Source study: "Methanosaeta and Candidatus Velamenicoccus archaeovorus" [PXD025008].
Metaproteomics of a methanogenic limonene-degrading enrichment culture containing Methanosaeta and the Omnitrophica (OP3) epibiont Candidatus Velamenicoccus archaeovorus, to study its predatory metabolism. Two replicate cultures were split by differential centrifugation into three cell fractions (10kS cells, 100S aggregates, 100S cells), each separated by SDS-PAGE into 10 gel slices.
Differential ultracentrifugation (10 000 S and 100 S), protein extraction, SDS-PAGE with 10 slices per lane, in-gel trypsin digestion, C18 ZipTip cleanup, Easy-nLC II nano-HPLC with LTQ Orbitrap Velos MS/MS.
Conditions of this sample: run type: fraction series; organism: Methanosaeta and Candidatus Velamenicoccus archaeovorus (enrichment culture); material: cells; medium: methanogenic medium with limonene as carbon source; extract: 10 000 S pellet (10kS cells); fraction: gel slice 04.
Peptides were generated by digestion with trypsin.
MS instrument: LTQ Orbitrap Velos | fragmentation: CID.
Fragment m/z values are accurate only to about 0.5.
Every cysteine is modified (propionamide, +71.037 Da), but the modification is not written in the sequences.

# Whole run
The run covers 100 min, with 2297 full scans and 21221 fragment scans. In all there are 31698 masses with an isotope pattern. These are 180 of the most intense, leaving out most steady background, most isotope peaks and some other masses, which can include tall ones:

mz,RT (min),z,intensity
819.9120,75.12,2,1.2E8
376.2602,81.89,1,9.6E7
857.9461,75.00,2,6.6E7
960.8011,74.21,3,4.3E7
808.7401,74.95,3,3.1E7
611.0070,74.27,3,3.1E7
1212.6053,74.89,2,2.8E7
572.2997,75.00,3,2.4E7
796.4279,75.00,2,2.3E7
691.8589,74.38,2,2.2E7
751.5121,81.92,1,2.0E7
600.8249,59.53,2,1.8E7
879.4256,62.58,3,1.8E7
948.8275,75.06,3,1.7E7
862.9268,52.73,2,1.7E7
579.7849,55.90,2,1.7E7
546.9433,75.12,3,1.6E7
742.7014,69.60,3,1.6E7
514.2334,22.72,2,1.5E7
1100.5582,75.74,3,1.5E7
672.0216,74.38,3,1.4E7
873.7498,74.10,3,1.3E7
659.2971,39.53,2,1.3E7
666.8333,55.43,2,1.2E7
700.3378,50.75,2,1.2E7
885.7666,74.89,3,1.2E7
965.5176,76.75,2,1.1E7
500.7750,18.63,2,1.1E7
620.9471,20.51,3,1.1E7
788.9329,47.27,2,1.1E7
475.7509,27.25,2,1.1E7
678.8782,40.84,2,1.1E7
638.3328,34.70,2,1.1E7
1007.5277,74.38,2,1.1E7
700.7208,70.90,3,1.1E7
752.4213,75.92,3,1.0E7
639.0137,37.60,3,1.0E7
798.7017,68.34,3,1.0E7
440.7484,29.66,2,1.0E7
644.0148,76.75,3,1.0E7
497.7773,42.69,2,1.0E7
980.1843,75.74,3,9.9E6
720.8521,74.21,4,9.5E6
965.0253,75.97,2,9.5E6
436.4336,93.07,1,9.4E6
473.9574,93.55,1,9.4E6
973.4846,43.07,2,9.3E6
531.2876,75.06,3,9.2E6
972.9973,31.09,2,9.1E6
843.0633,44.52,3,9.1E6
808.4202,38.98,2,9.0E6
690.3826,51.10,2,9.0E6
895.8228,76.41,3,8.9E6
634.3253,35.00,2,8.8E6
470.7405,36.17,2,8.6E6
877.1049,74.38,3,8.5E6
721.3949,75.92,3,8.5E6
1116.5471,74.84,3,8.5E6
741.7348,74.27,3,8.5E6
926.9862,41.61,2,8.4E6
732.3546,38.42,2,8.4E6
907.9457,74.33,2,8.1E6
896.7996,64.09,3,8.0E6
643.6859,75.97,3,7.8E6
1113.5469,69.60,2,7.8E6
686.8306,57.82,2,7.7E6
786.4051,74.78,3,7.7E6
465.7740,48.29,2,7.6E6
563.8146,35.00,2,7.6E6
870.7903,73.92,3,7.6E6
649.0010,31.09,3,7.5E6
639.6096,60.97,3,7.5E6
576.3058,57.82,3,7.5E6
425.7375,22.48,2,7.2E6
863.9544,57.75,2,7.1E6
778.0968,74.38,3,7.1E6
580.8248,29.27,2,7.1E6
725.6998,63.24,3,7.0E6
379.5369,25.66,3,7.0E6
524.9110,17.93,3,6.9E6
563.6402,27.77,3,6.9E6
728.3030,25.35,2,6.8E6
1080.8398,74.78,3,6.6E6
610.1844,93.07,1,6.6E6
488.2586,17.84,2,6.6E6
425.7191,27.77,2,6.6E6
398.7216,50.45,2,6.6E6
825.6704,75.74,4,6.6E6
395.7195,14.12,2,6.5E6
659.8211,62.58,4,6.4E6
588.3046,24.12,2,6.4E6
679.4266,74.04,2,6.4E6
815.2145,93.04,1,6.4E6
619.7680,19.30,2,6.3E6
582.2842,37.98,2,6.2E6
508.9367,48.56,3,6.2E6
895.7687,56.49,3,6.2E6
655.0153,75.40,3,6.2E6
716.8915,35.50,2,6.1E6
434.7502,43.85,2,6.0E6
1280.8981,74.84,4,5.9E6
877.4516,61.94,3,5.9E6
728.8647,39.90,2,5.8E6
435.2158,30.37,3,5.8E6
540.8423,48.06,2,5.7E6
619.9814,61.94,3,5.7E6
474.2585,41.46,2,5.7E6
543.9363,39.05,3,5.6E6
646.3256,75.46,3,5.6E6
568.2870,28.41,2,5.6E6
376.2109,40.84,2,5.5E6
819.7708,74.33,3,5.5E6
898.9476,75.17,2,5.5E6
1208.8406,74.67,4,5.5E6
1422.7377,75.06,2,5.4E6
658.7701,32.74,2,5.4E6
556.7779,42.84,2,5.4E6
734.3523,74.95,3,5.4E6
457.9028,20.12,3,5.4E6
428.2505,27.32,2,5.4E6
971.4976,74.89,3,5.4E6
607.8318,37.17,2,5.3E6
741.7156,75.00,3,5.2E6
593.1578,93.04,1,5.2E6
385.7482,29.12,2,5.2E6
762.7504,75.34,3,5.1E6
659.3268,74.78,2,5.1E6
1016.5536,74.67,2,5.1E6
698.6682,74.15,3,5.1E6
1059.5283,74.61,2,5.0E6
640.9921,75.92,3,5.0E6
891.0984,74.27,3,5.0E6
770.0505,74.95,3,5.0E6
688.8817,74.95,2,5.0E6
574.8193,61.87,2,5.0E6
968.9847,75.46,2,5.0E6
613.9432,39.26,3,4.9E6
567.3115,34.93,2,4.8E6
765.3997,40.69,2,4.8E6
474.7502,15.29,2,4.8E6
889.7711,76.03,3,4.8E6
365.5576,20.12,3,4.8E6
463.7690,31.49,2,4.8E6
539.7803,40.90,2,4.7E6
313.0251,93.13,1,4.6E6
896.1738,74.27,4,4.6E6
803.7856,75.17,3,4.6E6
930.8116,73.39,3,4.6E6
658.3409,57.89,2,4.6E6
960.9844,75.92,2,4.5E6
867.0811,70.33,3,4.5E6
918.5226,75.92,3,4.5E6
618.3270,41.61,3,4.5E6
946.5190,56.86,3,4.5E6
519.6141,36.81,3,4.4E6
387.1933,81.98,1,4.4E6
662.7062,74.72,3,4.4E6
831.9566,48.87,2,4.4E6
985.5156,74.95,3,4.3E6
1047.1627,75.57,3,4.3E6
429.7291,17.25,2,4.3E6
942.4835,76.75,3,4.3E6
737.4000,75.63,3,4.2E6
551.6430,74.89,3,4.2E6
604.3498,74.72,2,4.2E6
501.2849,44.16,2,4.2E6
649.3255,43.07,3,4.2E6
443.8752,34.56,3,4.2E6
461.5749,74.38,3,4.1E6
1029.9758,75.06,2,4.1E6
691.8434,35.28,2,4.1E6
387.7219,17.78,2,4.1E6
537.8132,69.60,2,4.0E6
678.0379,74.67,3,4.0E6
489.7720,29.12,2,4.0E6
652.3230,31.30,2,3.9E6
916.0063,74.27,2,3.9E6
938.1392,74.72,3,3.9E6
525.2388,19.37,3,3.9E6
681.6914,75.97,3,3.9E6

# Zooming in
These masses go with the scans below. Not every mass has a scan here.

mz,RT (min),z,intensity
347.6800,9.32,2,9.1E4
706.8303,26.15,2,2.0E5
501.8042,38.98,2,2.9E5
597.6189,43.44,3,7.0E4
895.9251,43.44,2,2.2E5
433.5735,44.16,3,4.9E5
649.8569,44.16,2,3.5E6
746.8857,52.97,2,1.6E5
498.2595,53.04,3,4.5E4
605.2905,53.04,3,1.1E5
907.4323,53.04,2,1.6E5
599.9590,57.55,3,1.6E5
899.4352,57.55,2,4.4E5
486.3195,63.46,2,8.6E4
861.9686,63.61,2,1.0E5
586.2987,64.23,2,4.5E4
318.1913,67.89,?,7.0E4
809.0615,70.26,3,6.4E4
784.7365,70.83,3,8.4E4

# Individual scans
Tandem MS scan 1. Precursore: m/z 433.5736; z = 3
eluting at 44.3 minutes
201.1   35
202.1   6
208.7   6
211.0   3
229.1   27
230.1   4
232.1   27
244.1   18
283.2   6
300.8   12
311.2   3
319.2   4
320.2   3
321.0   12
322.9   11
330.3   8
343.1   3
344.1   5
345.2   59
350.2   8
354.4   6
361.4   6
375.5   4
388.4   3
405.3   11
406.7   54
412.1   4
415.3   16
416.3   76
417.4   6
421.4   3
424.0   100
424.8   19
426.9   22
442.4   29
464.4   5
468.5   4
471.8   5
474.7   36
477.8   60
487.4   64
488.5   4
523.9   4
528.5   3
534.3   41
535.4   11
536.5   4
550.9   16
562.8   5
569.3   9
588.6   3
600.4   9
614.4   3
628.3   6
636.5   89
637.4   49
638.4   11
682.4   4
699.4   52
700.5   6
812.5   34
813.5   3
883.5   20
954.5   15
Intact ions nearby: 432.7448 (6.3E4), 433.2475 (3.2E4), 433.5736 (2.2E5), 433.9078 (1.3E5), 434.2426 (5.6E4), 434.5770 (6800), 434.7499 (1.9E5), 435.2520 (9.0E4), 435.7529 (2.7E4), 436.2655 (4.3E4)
Top candidate: VVGQDEALAAIGR - very strong, 99%
Marked peaks: 232.1: y2; 345.2: y3; 416.3: y4; 208.7: y4^2+; 487.4: y5; 244.1: y5^2+; 600.4: y6; 300.8: y6^2+; 550.9: y11^2+; 628.3: b6; 699.4: b7; 350.2: b7^2+; 812.5: b8; 406.7: b8^2+; 883.5: b9; 442.4: b9^2+; 954.5: b10; 477.8: b10^2+; 534.3: b11^2+; 562.8: b12^2+; 417.4: y4 isotope; 488.5: y5 isotope; 700.5: b7 isotope; 813.5: b8 isotope

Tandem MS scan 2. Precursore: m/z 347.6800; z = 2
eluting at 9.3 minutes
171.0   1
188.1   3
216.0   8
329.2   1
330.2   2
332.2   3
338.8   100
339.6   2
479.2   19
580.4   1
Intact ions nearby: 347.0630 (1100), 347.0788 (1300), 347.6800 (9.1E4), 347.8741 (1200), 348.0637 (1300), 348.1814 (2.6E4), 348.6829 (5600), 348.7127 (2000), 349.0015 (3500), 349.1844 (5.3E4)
Top candidate: NTFGAGK - very strong, 99%
Marked peaks: 332.2: y4; 479.2: y5; 580.4: y6; 216.0: b2; 188.1: a2; 338.8: precursor-H2O^2+

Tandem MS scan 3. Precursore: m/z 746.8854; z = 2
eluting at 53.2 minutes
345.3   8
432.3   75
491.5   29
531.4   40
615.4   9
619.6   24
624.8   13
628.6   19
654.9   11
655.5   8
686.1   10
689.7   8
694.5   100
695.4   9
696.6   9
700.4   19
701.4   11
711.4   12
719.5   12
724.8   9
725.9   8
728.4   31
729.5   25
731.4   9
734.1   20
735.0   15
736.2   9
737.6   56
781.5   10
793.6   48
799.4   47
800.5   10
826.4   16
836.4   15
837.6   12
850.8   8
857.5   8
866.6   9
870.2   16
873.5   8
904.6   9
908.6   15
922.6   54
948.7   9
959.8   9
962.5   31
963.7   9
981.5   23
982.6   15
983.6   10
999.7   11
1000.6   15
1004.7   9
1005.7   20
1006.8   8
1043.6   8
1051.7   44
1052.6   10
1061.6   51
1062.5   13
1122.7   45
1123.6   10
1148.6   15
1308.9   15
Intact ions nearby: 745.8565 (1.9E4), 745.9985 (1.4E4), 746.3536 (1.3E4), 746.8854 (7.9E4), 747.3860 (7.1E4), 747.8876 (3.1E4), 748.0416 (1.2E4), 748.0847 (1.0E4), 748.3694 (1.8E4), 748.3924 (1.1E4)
Top candidate: ALGEAEEVYVSLGR - very strong, 99%
Marked peaks: 345.3: y3; 432.3: y4; 531.4: y5; 694.5: y6; 793.6: y7; 922.6: y8; 1051.7: y9; 1122.7: y10; 1308.9: y12; 711.4: y13^2+; 700.4: b7; 799.4: b8; 962.5: b9; 1061.6: b10; 1148.6: b11; 781.5: b8-H2O; 1043.6: b10-H2O; 737.6: precursor-H2O^2+; 695.4: y6 isotope; 701.4: b7 isotope; 800.5: b8 isotope; 963.7: b9 isotope; 1052.6: y9 isotope; 1062.5: b10 isotope; 1123.6: y10 isotope

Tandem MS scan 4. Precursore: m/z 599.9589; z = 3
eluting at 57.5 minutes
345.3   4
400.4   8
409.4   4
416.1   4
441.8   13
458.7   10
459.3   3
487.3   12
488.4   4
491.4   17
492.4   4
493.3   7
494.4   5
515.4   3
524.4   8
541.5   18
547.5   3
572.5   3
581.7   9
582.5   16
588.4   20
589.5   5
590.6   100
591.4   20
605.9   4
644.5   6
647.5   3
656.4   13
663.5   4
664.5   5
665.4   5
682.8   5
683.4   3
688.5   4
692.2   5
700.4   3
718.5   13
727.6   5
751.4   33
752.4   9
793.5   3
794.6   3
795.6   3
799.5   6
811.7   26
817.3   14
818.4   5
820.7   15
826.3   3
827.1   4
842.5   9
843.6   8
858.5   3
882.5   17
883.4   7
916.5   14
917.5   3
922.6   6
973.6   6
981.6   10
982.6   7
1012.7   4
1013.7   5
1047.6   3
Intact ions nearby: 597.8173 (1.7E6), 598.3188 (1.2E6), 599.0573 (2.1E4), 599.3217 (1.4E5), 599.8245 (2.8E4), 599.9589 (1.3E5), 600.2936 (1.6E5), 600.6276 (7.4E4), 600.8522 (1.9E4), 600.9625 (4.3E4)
Top candidate: SAWASQSVVMYTPGWK - very strong, 99%
Marked peaks: 487.3: y4; 588.4: y5; 751.4: y6; 882.5: y7; 441.8: y7^2+; 981.6: y8; 491.4: y8^2+; 820.7: y14^2+; 345.3: b3; 916.5: b9; 458.7: b9^2+; 1047.6: b10; 524.4: b10^2+; 605.9: b11^2+; 656.4: b12^2+; 811.7: y14-H2O^2+; 400.4: b8-H2O^2+; 718.5: y13-H2O^2+ or b7; 488.4: y4 isotope; 589.5: y5 isotope; 752.4: y6 isotope; 883.4: y7 isotope; 917.5: b9 isotope; 982.6: y8 isotope

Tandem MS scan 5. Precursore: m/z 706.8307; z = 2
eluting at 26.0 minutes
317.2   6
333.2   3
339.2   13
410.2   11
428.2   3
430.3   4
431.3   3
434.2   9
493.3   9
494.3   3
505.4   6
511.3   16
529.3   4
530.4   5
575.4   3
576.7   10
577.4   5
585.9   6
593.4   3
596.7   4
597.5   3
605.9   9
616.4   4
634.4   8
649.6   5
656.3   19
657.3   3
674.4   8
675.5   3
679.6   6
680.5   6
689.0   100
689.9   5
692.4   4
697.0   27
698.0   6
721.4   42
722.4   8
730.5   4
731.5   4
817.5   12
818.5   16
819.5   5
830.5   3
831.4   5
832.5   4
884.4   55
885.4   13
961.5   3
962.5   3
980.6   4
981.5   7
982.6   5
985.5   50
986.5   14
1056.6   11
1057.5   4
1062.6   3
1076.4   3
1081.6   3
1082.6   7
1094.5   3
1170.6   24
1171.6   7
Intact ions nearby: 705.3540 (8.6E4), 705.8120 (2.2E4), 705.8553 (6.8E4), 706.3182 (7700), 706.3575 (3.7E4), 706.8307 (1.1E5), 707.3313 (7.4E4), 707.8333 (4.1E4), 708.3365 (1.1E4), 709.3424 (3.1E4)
Top candidate: EINATYSEATADK - very strong, 99%
Marked peaks: 333.2: y3; 434.2: y4; 505.4: y5; 634.4: y6; 721.4: y7; 884.4: y8; 985.5: y9; 493.3: y9^2+; 1056.6: y10; 1170.6: y11; 585.9: y11^2+; 428.2: b4; 529.3: b5; 692.4: b6; 339.2: b3-H2O; 410.2: b4-H2O; 511.3: b5-H2O; 674.4: b6-H2O; 961.5: b9-H2O; 1062.6: b10-H2O; 722.4: y7 isotope; 885.4: y8 isotope; 986.5: y9 isotope; 1057.5: y10 isotope; 1171.6: y11 isotope

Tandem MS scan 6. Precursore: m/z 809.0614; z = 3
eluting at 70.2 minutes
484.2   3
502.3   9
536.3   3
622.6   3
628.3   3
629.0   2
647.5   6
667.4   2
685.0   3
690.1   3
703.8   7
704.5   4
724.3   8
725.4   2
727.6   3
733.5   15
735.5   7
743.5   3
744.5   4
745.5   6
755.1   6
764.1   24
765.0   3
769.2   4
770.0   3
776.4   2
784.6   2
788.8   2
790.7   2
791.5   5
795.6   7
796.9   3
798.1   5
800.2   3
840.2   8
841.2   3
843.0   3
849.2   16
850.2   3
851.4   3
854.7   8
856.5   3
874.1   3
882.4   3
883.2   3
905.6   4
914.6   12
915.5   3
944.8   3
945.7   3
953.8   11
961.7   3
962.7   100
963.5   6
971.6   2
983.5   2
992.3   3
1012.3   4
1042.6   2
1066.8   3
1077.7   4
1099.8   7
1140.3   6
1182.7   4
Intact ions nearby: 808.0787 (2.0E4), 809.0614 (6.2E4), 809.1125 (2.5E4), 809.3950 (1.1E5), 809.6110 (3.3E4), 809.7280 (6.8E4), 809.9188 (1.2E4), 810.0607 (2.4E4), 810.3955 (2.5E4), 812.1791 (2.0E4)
Top candidate: SDSLVPANDPSVLFTSAGMNQFK - very strong, 99%
Marked peaks: 536.3: y4; 667.4: y5; 724.3: y6; 795.6: y7; 983.5: y9; 764.1: y14^2+; 962.7: y18^2+; 502.3: b5; 1182.7: b12; 953.8: y18-H2O^2+; 725.4: y6 isotope

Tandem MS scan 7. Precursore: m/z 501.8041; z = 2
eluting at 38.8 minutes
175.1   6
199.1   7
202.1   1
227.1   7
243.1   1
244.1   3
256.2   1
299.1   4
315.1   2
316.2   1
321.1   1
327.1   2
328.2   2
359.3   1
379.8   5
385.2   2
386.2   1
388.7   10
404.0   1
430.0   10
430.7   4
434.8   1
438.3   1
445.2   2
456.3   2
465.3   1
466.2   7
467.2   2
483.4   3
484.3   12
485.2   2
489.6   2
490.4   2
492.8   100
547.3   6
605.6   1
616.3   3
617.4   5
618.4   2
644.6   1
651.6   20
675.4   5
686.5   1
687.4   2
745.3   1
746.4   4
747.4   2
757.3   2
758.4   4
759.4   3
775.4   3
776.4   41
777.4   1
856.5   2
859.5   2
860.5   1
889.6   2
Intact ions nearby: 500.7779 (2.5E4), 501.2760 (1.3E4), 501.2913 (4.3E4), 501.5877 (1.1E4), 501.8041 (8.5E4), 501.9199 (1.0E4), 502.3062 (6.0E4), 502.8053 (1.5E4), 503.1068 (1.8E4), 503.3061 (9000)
Top candidate: LLTQGMVLK - very strong, 99%
Marked peaks: 547.3: y5; 675.4: y6; 776.4: y7; 388.7: y7^2+; 227.1: b2; 328.2: b3; 758.4: y7-H2O; 199.1: a2; 616.3: a6; 492.8: precursor-H2O^2+; 777.4: y7 isotope

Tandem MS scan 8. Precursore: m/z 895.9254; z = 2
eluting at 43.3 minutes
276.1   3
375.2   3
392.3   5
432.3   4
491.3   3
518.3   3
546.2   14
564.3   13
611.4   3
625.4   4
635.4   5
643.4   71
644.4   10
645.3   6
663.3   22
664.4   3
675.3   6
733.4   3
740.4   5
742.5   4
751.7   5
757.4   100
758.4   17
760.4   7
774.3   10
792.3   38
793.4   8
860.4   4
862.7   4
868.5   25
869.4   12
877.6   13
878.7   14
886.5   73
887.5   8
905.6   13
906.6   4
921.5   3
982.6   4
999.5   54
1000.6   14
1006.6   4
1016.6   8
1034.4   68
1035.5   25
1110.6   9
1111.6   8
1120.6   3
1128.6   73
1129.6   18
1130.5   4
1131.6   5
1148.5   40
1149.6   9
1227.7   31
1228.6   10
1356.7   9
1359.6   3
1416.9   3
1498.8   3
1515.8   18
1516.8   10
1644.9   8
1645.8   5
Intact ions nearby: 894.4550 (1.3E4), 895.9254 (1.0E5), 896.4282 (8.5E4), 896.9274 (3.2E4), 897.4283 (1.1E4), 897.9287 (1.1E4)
Top candidate: GDVYEVEIENPNGVEK - very strong, 99%
Marked peaks: 276.1: y2; 375.2: y3; 432.3: y4; 643.4: y6; 757.4: y7; 886.5: y8; 999.5: y9; 1128.6: y10; 1227.7: y11; 1356.7: y12; 760.4: y13^2+; 564.3: b5; 663.3: b6; 792.3: b7; 905.6: b8; 1034.4: b9; 1148.5: b10; 1359.6: b12; 1416.9: b13; 1515.8: b14; 1644.9: b15; 625.4: y6-H2O; 740.4: y7-NH3; 868.5: y8-H2O; 982.6: y9-NH3; 491.3: y9-H2O^2+; 1110.6: y10-H2O; 774.3: b7-H2O; 1016.6: b9-H2O; 1131.6: b10-NH3; 1498.8: b14-NH3; 635.4: a6; 1006.6: a9; 1120.6: a10; 546.2: b5-H2O or y5; 644.4: y6 isotope; 664.4: b6 isotope; 758.4: y7 isotope; 793.4: b7 isotope; 906.6: b8 isotope; 1000.6: y9 isotope; 1035.5: b9 isotope; 1129.6: y10 isotope; 1149.6: b10 isotope; 1516.8: b14 isotope; 1645.8: b15 isotope

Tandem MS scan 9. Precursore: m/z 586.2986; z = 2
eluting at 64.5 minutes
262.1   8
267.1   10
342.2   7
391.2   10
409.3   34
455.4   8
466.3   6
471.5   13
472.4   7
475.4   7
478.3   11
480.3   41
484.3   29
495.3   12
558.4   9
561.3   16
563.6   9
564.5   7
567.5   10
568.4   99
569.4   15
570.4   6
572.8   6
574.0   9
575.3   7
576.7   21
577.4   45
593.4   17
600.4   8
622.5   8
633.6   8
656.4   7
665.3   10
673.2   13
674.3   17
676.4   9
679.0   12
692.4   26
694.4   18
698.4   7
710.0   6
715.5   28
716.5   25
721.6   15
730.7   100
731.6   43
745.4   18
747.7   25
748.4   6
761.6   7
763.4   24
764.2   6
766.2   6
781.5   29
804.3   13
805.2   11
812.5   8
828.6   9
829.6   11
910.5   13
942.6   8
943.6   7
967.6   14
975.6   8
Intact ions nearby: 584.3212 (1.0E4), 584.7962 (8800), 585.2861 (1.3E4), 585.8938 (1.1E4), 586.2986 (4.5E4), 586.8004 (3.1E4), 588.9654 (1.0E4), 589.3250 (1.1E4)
Top candidate: GFWSTLAFSR - very strong, 99%
Marked peaks: 262.1: y2; 409.3: y3; 480.3: y4; 593.4: y5; 694.4: y6; 781.5: y7; 967.6: y8; 484.3: y8^2+; 391.2: b3; 478.3: b4; 692.4: b6; 763.4: b7; 910.5: b8; 575.3: y5-H2O; 676.4: y6-H2O; 561.3: b5-H2O; 745.4: b7-H2O; 577.4: precursor-H2O^2+

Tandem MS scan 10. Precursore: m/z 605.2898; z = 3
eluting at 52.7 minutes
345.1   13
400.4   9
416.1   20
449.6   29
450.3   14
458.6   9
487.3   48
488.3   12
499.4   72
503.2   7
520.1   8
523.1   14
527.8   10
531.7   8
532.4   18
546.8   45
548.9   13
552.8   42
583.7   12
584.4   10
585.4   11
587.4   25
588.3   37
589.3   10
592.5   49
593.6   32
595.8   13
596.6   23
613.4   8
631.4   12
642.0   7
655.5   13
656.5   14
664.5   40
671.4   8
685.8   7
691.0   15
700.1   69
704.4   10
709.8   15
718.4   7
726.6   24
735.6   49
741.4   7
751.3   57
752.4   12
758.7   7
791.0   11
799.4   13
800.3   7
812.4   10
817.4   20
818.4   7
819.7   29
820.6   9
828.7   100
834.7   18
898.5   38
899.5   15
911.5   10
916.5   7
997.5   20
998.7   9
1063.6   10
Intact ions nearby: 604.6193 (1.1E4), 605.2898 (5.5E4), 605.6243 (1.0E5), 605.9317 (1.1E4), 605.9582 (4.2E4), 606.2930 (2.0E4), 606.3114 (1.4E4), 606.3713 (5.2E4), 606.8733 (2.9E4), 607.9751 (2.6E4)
Relative to scan 4, the neutral mass is about 15.99 Da heavier. The peaks in common include that scan's b3, b9, y4, y5 and y6. Shifted by that mass, divided by the ion's charge: that scan's b10 to 1063.6, b10^2+ to 532.4, b12^2+ to 664.5, y7 to 898.5, y8 to 997.5.
Top candidate: SAWASQSVVM(+15.99)YTPGWK - very strong, 99%
Marked peaks: 487.3: y4; 588.3: y5; 751.3: y6; 898.5: y7; 997.5: y8; 499.4: y8^2+; 548.9: y9^2+; 592.5: y10^2+; 656.5: y11^2+; 700.1: y12^2+; 735.6: y13^2+; 828.7: y14^2+; 345.1: b3; 416.1: b4; 503.2: b5; 631.4: b6; 718.4: b7; 817.4: b8; 916.5: b9; 1063.6: b10; 532.4: b10^2+; 664.5: b12^2+; 741.4: b14^2+; 834.7: b15^2+; 613.4: b6-H2O; 799.4: b8-H2O; 400.4: b8-H2O^2+; 655.5: b12-H2O^2+; 488.3: y4 isotope; 589.3: y5 isotope; 752.4: y6 isotope; 800.3: b8-H2O isotope; 818.4: b8 isotope; 899.5: y7 isotope; 998.7: y8 isotope

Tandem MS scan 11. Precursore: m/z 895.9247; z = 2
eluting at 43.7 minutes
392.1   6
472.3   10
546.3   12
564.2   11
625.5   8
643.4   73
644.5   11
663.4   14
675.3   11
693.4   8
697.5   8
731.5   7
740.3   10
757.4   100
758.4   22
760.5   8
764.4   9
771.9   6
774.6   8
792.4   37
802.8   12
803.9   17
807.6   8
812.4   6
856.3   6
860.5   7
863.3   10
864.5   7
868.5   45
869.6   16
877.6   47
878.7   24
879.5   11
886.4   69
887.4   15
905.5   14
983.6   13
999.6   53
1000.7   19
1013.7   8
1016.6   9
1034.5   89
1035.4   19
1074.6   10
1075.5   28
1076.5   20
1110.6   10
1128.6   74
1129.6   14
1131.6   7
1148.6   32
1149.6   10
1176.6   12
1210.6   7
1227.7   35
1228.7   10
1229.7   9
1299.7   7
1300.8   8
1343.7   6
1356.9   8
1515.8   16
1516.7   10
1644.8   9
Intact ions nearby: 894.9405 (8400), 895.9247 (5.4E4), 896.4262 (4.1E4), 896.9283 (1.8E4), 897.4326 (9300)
The same precursor as scan 8 and at about the same time. Shared peaks include scan 8's y6, y7, y8, y9, y10, y11, y12 and y13^2+.
Top candidate: GDVYEVEIENPNGVEK - very strong, 99%
Marked peaks: 546.3: y5; 643.4: y6; 757.4: y7; 886.4: y8; 999.6: y9; 1128.6: y10; 1227.7: y11; 1356.9: y12; 760.5: y13^2+; 564.2: b5; 663.4: b6; 792.4: b7; 905.5: b8; 1034.5: b9; 1148.6: b10; 1515.8: b14; 1644.8: b15; 625.5: y6-H2O; 1110.6: y10-H2O; 1210.6: y11-NH3; 1016.6: b9-H2O; 1131.6: b10-NH3; 764.4: a7; 644.5: y6 isotope; 758.4: y7 isotope; 887.4: y8 isotope; 1000.7: y9 isotope; 1035.4: b9 isotope; 1129.6: y10 isotope; 1149.6: b10 isotope; 1228.7: y11 isotope; 1516.7: b14 isotope

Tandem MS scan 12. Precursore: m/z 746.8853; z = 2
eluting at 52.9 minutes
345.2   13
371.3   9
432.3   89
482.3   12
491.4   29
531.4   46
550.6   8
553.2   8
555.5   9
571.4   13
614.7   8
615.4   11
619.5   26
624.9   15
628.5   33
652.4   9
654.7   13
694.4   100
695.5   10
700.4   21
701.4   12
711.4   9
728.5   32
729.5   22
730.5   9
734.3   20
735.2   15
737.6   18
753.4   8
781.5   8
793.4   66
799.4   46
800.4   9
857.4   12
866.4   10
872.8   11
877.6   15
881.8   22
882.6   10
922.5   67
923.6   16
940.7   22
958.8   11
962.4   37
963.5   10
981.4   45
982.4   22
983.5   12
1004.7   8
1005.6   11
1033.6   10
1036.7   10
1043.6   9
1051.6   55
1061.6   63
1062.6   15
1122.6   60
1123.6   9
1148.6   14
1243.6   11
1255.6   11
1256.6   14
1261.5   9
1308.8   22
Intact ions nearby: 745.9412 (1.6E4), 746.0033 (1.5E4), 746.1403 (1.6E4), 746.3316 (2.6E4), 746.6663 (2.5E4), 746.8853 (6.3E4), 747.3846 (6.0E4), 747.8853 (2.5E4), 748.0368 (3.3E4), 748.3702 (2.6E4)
Same precursor as scan 3 and at about the same time. Shared peaks include scan 3's y5, y6, y7, y8, y9, y10, y12 and y13^2+.
Top candidate: ALGEAEEVYVSLGR - very strong, 99%
Marked peaks: 345.2: y3; 432.3: y4; 531.4: y5; 694.4: y6; 793.4: y7; 922.5: y8; 1051.6: y9; 1122.6: y10; 1308.8: y12; 711.4: y13^2+; 371.3: b4; 571.4: b6; 700.4: b7; 799.4: b8; 962.4: b9; 1061.6: b10; 1148.6: b11; 1261.5: b12; 553.2: b6-H2O; 781.5: b8-H2O; 1043.6: b10-H2O; 1243.6: b12-H2O; 695.5: y6 isotope; 701.4: b7 isotope; 800.4: b8 isotope; 923.6: y8 isotope; 963.5: b9 isotope; 1062.6: b10 isotope; 1123.6: y10 isotope

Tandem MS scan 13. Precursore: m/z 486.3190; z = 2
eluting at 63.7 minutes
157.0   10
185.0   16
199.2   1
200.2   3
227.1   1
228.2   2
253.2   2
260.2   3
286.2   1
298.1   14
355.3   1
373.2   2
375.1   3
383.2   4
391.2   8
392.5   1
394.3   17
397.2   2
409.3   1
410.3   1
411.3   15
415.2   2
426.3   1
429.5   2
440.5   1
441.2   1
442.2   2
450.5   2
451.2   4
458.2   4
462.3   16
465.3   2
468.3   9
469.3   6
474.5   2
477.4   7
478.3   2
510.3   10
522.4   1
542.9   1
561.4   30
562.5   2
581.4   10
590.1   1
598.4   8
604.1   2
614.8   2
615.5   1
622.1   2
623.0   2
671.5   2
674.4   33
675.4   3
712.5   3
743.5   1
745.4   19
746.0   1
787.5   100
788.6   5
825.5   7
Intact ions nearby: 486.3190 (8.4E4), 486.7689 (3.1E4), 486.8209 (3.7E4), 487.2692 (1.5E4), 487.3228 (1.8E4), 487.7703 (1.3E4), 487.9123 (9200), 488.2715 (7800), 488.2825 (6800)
Top candidate: AILLVAMLK - very strong, 99%
Marked peaks: 260.2: y2; 391.2: y3; 462.3: y4; 561.4: y5; 674.4: y6; 787.5: y7; 185.0: b2; 298.1: b3; 411.3: b4; 510.3: b5; 581.4: b6; 712.5: b7; 825.5: b8; 157.0: a2; 383.2: a4; 394.3: y7^2+ or b4-NH3; 477.4: precursor-H2O^2+; 562.5: y5 isotope; 675.4: y6 isotope; 788.6: y7 isotope

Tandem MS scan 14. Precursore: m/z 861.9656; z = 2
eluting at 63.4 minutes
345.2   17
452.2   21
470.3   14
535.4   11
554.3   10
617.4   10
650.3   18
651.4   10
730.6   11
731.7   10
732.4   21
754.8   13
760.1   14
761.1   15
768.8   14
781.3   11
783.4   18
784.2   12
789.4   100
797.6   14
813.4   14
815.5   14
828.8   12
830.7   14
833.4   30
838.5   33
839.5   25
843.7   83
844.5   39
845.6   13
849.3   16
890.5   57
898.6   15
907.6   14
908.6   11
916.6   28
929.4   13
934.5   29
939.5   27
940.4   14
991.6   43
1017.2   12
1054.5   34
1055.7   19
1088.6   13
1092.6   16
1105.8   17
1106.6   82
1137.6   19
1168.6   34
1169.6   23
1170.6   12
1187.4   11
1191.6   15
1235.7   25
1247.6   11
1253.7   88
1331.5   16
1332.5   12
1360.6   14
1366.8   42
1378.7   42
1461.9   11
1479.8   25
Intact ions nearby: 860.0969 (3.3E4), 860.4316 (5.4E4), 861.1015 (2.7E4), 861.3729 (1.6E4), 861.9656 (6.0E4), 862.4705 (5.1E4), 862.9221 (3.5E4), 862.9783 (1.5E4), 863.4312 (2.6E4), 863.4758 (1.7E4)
Top candidate: SVAVLFDTTPAYLTPK - very strong, 99%
Marked peaks: 345.2: y3; 789.4: y7; 890.5: y8; 991.6: y9; 1106.6: y10; 1253.7: y11; 1366.8: y12; 470.3: b5; 617.4: b6; 732.4: b7; 833.4: b8; 934.5: b9; 1378.7: b13; 1479.8: b14; 1088.6: y10-H2O; 815.5: b8-H2O; 916.6: b9-H2O; 1247.6: b12-H2O; 1461.9: b14-H2O

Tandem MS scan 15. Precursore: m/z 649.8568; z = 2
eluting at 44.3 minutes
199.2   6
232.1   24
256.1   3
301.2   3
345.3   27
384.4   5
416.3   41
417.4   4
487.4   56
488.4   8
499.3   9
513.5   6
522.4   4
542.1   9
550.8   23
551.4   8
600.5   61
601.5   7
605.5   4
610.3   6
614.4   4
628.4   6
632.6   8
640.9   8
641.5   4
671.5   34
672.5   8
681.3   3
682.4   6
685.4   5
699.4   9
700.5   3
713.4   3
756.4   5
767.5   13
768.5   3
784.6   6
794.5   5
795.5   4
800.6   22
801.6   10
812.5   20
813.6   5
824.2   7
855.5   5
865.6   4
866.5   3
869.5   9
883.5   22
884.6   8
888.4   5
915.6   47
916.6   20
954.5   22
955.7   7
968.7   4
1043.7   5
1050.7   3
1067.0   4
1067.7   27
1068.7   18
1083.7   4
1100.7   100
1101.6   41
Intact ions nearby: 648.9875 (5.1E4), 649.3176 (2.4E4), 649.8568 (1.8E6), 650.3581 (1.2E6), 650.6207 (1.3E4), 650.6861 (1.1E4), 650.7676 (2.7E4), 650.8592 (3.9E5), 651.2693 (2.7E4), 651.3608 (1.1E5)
The same neutral mass as scan 1, at another charge and at about the same time. Shared peaks include scan 1's b9, b10, y2, y3, y4, y5, y6 and y11^2+.
Top candidate: VVGQDEALAAIGR - very strong, 99%
Marked peaks: 232.1: y2; 345.3: y3; 416.3: y4; 487.4: y5; 600.5: y6; 671.5: y7; 800.6: y8; 915.6: y9; 1043.7: y10; 522.4: y10^2+; 1100.7: y11; 550.8: y11^2+; 199.2: b2; 256.1: b3; 384.4: b4; 499.3: b5; 628.4: b6; 699.4: b7; 812.5: b8; 883.5: b9; 954.5: b10; 1067.7: b11; 610.3: b6-H2O; 681.3: b7-H2O; 682.4: b7-NH3; 794.5: b8-H2O; 865.6: b9-H2O; 1050.7: b11-NH3; 855.5: a9; 417.4: y4 isotope; 488.4: y5 isotope; 601.5: y6 isotope; 672.5: y7 isotope; 700.5: b7 isotope; 801.6: y8 isotope; 813.6: b8 isotope; 884.6: b9 isotope; 916.6: y9 isotope; 955.7: b10 isotope; 1068.7: b11 isotope; 1101.6: y11 isotope

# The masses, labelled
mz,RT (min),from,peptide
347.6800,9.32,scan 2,NTFGAGK
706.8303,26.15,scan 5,EINATYSEATADK
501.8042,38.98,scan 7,LLTQGMVLK
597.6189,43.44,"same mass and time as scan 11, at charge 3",GDVYEVEIENPNGVEK
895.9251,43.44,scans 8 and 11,GDVYEVEIENPNGVEK
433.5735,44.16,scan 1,VVGQDEALAAIGR
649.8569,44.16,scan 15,VVGQDEALAAIGR
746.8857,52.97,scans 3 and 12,ALGEAEEVYVSLGR
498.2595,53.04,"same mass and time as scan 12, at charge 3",ALGEAEEVYVSLGR
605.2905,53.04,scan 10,SAWASQSVVM(+15.99)YTPGWK
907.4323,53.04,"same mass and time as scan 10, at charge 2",SAWASQSVVM(+15.99)YTPGWK
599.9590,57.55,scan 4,SAWASQSVVMYTPGWK
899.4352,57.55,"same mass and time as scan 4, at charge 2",SAWASQSVVMYTPGWK
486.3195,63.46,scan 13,AILLVAMLK
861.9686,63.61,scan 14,SVAVLFDTTPAYLTPK
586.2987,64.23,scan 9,GFWSTLAFSR
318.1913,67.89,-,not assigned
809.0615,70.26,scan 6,SDSLVPANDPSVLFTSAGMNQFK
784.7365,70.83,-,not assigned